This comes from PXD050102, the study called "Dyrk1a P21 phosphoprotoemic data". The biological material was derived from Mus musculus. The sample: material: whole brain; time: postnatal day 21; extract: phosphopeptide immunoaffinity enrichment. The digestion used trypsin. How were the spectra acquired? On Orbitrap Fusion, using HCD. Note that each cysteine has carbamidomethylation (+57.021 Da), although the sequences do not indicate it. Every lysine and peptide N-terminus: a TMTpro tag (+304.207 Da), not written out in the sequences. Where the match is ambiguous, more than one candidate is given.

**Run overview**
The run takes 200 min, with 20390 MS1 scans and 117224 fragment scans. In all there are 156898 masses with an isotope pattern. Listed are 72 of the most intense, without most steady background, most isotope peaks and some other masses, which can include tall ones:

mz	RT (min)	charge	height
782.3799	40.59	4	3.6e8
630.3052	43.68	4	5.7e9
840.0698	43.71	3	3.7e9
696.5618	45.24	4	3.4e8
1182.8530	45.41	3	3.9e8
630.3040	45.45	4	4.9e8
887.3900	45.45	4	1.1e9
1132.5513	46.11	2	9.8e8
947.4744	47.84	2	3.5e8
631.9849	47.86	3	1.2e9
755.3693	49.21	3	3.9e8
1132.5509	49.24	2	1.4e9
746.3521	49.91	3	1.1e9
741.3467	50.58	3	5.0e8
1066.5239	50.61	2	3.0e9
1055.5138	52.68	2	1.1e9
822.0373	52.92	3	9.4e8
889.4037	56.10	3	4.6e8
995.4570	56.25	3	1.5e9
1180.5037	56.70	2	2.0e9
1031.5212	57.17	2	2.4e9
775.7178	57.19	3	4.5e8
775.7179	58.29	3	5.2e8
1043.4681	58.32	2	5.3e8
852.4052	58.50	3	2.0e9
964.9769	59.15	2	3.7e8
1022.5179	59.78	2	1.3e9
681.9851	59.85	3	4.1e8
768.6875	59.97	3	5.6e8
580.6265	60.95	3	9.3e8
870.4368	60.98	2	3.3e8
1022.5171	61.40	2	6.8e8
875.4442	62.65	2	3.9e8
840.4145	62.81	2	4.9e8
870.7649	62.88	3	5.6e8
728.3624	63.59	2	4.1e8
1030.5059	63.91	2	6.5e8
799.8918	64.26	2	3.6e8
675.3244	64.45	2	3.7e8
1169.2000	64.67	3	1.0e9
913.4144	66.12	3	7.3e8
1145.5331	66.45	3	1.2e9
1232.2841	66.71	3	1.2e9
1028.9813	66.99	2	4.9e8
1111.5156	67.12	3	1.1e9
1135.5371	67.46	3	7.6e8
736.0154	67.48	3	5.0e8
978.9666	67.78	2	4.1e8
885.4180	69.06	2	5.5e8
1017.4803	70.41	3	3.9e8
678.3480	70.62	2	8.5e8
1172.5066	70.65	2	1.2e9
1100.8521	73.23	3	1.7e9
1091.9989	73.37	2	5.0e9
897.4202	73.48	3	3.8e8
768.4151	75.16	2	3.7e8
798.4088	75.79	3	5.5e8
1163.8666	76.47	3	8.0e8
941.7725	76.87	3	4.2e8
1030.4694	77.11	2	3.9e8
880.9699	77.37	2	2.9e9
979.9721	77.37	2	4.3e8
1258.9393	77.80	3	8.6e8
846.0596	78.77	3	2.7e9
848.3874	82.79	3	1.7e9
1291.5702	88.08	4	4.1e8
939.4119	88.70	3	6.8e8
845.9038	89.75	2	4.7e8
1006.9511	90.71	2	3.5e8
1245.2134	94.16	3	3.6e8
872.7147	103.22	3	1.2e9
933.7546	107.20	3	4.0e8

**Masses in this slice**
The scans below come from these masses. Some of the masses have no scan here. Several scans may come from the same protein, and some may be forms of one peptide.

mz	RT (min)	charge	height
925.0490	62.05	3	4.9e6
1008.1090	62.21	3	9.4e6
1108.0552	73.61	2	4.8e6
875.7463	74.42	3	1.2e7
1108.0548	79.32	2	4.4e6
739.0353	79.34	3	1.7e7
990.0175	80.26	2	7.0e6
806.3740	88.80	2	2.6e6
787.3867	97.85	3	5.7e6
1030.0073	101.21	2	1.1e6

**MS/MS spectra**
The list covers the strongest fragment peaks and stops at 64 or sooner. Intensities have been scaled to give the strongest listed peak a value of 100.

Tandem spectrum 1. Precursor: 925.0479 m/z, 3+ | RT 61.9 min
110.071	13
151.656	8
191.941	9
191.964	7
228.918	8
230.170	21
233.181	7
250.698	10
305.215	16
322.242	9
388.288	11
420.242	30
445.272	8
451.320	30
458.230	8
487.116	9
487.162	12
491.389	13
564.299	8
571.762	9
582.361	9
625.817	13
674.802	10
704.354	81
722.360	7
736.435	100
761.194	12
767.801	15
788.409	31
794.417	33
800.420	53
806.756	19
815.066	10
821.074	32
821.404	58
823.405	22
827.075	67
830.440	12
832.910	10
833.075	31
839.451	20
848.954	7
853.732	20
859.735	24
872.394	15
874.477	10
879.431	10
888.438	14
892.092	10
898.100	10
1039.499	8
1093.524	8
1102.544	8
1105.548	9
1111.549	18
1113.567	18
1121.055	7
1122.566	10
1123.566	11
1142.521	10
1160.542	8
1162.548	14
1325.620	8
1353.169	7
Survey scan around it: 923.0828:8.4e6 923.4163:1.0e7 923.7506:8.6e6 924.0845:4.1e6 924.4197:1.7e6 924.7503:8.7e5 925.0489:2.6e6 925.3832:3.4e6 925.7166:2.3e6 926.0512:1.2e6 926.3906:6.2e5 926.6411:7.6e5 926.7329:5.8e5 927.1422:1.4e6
Fragment matches: [(110.071, "immonium H"), (305.215, "cleaved tag"), (420.242, "b1"), (451.320, "y1"), (564.299, "b3"), (571.762, "b8 2+"), (582.361, "y2"), (674.802, "b10-H3PO4 2+"), (704.354, "b5-H2O"), (722.360, "b5"), (736.435, "y4"), (888.438, "b7-H3PO4"), (1142.521, "b8")]
Match: DGSGTPS[Phospho]RHS[Phospho]LS[Phospho]GSS[Phospho]PGMK [30%] or DGSGTPS[Phospho]RHS[Phospho]LSGS[Phospho]S[Phospho]PGMK [25%] or DGSGT[Phospho]PSRHS[Phospho]LS[Phospho]GSS[Phospho]PGMK [15%] or DGSGT[Phospho]PSRHS[Phospho]LSGS[Phospho]S[Phospho]PGMK [15%]
The fragments leave the site open.

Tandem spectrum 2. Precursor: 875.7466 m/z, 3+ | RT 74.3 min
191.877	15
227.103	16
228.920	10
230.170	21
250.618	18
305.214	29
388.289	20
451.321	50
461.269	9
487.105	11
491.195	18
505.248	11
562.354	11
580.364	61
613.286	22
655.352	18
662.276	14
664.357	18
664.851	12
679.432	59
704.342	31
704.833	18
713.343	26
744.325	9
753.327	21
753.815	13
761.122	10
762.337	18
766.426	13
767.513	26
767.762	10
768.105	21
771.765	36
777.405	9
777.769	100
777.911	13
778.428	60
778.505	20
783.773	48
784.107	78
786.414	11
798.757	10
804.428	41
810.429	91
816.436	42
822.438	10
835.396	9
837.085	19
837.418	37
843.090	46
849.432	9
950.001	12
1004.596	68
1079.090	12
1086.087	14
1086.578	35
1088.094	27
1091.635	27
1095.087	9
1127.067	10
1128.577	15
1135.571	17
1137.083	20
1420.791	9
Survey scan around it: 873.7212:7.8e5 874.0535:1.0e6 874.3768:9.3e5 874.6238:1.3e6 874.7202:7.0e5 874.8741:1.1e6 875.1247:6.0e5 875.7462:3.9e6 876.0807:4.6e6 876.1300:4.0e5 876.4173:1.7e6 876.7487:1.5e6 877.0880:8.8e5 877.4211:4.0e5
Fragment matches: [(305.214, "cleaved tag"), (451.321, "y1"), (461.269, "b2-H3PO4"), (562.354, "y2-H2O"), (580.364, "y2"), (662.276, "b8-H3PO4 2+"), (679.432, "y3"), (762.337, "b10-H3PO4 2+"), (778.505, "y4"), (843.090, "precursor-H3PO4 3+"), (1004.596, "y6"), (1091.635, "y7"), (1420.791, "y10")]
Match: S[Phospho]SRRS[Phospho]S[Phospho]SELSPEVVEK [25%] or SS[Phospho]RRS[Phospho]S[Phospho]SELSPEVVEK [15%] or S[Phospho]SRRSS[Phospho]S[Phospho]ELSPEVVEK [10%] or SS[Phospho]RRSS[Phospho]S[Phospho]ELSPEVVEK [10%]
The fragments leave the site open.

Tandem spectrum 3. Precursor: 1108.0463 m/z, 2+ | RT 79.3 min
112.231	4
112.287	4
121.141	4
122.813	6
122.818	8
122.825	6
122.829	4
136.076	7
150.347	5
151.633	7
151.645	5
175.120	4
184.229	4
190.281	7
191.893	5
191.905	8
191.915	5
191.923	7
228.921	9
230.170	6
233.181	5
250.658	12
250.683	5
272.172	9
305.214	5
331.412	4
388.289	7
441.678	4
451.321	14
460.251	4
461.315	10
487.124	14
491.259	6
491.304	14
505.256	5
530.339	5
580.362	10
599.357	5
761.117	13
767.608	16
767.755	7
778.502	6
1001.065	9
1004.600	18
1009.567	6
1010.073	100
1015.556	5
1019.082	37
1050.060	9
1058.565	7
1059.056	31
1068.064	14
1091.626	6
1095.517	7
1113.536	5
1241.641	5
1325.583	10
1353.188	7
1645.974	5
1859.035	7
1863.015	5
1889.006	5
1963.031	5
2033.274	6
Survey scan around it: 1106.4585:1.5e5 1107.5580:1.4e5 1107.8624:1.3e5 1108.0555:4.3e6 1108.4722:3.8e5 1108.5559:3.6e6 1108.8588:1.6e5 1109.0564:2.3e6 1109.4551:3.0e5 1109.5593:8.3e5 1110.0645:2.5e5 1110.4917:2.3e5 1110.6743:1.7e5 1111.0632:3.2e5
Fragment matches: [(305.214, "cleaved tag"), (451.321, "y1"), (461.315, "b1"), (530.339, "b2-H3PO4"), (580.362, "y2"), (778.502, "y4"), (1004.600, "y6"), (1059.056, "precursor-H3PO4 2+"), (1091.626, "y7"), (1113.536, "b7-H3PO4")]
Match: RS[Phospho]SS[Phospho]ELSPEVVEK [40%] or RS[Phospho]S[Phospho]SELSPEVVEK [35%] or RSS[Phospho]S[Phospho]ELSPEVVEK [10%] or RS[Phospho]SSELS[Phospho]PEVVEK [5%]
The fragments leave the site open.

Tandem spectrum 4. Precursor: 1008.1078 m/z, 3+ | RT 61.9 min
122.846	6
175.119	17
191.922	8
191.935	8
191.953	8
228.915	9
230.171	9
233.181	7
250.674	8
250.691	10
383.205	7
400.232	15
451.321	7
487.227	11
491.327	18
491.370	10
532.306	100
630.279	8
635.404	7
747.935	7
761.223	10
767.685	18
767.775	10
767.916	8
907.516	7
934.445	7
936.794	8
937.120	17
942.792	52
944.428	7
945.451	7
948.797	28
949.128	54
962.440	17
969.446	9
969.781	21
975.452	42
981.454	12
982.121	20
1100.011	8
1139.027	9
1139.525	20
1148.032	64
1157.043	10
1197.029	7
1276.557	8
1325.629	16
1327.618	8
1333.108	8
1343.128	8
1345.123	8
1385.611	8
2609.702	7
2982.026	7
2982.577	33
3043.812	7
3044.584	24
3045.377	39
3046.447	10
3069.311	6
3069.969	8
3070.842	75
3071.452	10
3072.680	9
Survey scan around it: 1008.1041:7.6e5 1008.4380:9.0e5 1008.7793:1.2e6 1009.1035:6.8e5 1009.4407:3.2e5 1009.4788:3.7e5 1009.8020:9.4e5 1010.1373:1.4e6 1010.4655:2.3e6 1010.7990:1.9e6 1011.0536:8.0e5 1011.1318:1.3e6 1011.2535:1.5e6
Fragment matches: [(175.119, "y1"), (383.205, "y3-NH3"), (400.232, "y3"), (532.306, "b3-H3PO4"), (630.279, "b3"), (944.428, "y8-H2O"), (962.440, "y8"), (975.452, "precursor-H3PO4 3+"), (1148.032, "y21-H3PO4 2+"), (1197.029, "y21 2+"), (1276.557, "y11")]
Match: SGT[Phospho]PPRPGS[Phospho]VTNMQADECTATPQR [25%] or SGT[Phospho]PPRPGSVT[Phospho]NMQADECTATPQR [20%] or S[Phospho]GTPPRPGS[Phospho]VTNMQADECTATPQR [5%] or S[Phospho]GTPPRPGSVT[Phospho]NMQADECTATPQR [5%]
The fragments leave the site open.

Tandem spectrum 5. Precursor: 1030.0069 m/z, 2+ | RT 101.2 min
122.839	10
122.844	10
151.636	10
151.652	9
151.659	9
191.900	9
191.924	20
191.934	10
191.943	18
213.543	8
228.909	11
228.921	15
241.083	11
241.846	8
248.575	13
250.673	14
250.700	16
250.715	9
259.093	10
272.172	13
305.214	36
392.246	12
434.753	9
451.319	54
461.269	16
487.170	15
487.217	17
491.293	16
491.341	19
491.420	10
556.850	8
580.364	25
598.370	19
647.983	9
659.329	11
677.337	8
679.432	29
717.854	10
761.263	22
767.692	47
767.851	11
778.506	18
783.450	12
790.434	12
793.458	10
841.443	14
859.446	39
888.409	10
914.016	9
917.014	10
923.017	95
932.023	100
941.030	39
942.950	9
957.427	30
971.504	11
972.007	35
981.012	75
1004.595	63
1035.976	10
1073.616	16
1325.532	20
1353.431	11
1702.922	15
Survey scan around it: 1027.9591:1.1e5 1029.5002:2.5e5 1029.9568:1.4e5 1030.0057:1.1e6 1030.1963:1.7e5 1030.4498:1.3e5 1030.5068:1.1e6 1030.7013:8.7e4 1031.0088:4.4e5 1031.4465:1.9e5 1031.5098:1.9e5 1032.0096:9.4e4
Fragment matches: [(305.214, "cleaved tag"), (392.246, "b1"), (451.319, "y1"), (461.269, "b2-H3PO4"), (580.364, "y2"), (677.337, "b4-H3PO4"), (679.432, "y3"), (778.506, "y4"), (790.434, "b5-H3PO4"), (888.409, "b5"), (957.427, "b6-H3PO4"), (981.012, "precursor-H3PO4 2+"), (1004.595, "y6"), (1073.616, "y7-H3PO4")]
Match: SS[Phospho]SELS[Phospho]PEVVEK [65%] or SSS[Phospho]ELS[Phospho]PEVVEK [35%]
The fragments leave the site open.

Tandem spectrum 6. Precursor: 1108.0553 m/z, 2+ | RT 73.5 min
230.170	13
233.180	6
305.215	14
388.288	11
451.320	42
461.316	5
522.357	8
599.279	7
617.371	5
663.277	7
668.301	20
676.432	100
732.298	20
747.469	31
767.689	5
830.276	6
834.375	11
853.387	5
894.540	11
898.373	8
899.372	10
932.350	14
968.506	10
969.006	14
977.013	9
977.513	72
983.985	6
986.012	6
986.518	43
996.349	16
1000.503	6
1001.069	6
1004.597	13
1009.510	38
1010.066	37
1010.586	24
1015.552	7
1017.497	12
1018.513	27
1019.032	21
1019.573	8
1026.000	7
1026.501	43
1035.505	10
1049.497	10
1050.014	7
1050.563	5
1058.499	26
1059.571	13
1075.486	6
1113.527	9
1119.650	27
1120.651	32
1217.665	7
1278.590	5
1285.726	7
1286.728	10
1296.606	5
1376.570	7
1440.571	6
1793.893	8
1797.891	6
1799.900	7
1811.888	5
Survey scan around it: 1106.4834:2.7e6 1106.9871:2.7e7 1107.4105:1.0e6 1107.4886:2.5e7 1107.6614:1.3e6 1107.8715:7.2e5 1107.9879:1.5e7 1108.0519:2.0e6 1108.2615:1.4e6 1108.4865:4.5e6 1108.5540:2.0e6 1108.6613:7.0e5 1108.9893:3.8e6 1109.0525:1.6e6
Fragment matches: [(305.215, "cleaved tag"), (451.320, "y1"), (461.316, "b1"), (617.371, "b3-H3PO4"), (834.375, "y11 2+"), (1004.597, "y6"), (1026.501, "b6-H3PO4"), (1113.527, "b7-H3PO4")]
Match: RSS[Phospho]S[Phospho]ELSPEVVEK [25%] or RS[Phospho]SS[Phospho]ELSPEVVEK [20%] or RSS[Phospho]SELS[Phospho]PEVVEK [15%] or RS[Phospho]SSELS[Phospho]PEVVEK [15%]
The fragments leave the site open.

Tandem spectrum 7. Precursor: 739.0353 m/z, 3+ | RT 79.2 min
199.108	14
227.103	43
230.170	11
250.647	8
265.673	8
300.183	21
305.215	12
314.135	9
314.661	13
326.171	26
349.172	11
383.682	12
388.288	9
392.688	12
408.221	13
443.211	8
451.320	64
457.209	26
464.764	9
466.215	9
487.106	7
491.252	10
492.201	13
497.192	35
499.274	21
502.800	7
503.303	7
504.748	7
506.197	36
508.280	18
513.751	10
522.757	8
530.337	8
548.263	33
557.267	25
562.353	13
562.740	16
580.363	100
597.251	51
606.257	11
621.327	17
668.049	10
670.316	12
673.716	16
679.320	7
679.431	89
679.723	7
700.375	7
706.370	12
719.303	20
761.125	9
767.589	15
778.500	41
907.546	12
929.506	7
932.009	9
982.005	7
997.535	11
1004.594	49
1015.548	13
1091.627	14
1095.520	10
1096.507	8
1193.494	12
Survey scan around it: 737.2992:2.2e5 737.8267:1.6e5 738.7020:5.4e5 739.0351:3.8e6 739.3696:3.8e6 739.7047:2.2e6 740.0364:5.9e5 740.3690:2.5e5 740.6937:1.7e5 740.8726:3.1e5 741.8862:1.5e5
Fragment matches: [(199.108, "int PE-CO"), (227.103, "int PE"), (265.673, "b2-H3PO4 2+"), (305.215, "cleaved tag"), (314.135, "int SPE"), (314.661, "b2 2+"), (326.171, "int PEV"), (349.172, "b3-H3PO4 2+"), (392.688, "b4-H3PO4 2+"), (451.320, "y1"), (457.209, "b5-H3PO4 2+"), (497.192, "b5-H2O 2+"), (502.800, "y6 2+"), (503.303, "y6 2+ isotope"), (506.197, "b5 2+"), (513.751, "b6-H3PO4 2+"), (530.337, "b2-H3PO4"), (557.267, "b7-H3PO4 2+"), (562.353, "y2-H2O"), (562.740, "b6 2+"), (580.363, "y2"), (597.251, "b7-H2O 2+"), (606.257, "b7 2+"), (670.316, "b9-H3PO4 2+"), (679.431, "y3"), (706.370, "precursor-H3PO4 3+"), (719.303, "b9 2+"), (778.500, "y4"), (907.546, "y5"), (1004.594, "y6"), (1091.627, "y7"), (1193.494, "b7-H2O")]
Match: RS[Phospho]S[Phospho]SELSPEVVEK [85%] or RS[Phospho]SS[Phospho]ELSPEVVEK [10%]
The fragments leave the site open.

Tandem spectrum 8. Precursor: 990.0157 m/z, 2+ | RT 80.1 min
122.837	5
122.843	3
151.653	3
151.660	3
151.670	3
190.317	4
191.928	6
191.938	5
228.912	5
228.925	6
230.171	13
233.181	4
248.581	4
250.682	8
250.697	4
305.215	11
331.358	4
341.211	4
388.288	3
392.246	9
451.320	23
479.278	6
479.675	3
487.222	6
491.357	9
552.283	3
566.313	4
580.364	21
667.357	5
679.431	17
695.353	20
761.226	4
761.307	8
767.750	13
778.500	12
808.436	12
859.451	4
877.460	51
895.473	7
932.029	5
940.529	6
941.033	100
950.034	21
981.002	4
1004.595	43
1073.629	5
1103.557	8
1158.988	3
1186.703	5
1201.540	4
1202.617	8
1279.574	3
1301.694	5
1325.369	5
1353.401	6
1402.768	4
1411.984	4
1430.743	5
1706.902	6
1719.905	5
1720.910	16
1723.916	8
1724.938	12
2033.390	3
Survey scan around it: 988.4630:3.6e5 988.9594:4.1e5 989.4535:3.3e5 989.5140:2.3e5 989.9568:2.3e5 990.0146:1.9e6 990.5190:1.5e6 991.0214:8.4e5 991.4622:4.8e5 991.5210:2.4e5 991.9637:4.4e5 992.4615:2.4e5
Against scan 7, this peptide measures about 236.07 Da lighter. Recurring here: scan 7's y1, y2, y3, y4 and y6.
Fragment matches: [(305.215, "cleaved tag"), (392.246, "b1"), (451.320, "y1"), (479.278, "b2"), (566.313, "b3"), (580.364, "y2"), (667.357, "a4"), (679.431, "y3"), (695.353, "b4"), (778.500, "y4"), (808.436, "b5"), (877.460, "b6-H3PO4"), (941.033, "precursor-H3PO4 2+"), (981.002, "precursor-H2O 2+"), (1004.595, "y6"), (1103.557, "b8-H3PO4"), (1186.703, "y8-H3PO4"), (1201.540, "b8"), (1202.617, "b9-H3PO4"), (1301.694, "b10-H3PO4"), (1402.768, "y10-H3PO4"), (1430.743, "b11-H3PO4")]
Match: SSSELS[Phospho]PEVVEK [99%]

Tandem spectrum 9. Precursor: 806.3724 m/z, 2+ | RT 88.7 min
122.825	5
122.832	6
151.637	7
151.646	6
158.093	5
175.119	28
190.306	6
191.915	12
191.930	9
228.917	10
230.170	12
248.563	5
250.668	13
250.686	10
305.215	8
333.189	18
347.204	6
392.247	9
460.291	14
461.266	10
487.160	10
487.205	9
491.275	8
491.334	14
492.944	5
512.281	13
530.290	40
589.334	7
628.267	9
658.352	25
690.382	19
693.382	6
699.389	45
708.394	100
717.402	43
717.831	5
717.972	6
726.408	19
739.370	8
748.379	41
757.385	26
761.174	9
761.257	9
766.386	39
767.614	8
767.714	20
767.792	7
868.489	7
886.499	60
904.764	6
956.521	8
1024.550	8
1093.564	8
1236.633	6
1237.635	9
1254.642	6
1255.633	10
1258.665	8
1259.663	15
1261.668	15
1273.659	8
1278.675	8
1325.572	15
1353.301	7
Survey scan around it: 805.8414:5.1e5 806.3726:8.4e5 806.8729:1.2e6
Fragment matches: [(158.093, "y1-NH3"), (175.119, "y1"), (305.215, "cleaved tag"), (347.204, "y3"), (392.247, "b1"), (460.291, "y4"), (461.266, "b2-H3PO4"), (589.334, "y5"), (628.267, "b3-H3PO4"), (690.382, "y6"), (757.385, "precursor-H3PO4 2+"), (868.489, "y8-H2O"), (886.499, "y8")]
Match: SS[Phospho]S[Phospho]PVTELTAR [95%]

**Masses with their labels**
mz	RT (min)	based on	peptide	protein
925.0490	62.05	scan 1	DGSGTPS[Phospho]RHS[Phospho]LS[Phospho]GSS[Phospho]PGMK (site uncertain)	Srrm2
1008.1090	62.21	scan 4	SGT[Phospho]PPRPGS[Phospho]VTNMQADECTATPQR (only a guess)	Srrm2, if the peptide is right
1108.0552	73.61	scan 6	RSS[Phospho]S[Phospho]ELSPEVVEK (only a guess)	Srrm2, if the peptide is right
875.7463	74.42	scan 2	S[Phospho]SRRS[Phospho]S[Phospho]SELSPEVVEK (only a guess)	Srrm2, if the peptide is right
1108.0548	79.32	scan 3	RS[Phospho]SS[Phospho]ELSPEVVEK (site uncertain)	Srrm2
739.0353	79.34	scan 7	RS[Phospho]S[Phospho]SELSPEVVEK (site uncertain)	Srrm2
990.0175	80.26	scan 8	SSSELS[Phospho]PEVVEK	Srrm2
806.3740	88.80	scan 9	SS[Phospho]S[Phospho]PVTELTAR	Srrm2
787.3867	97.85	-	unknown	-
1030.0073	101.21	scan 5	SS[Phospho]SELS[Phospho]PEVVEK (site uncertain)	Srrm2

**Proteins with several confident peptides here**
- Scans 1, 3, 5, 7, 8 and 9: 4 peptides of Serine/arginine repetitive matrix protein 2 (Srrm2, Q8BTI8). These scans cover residues 1066-1076, 1337-1349 and 1405-1423 of its 2703 residues. Scans 2, 4 and 6 may belong here too.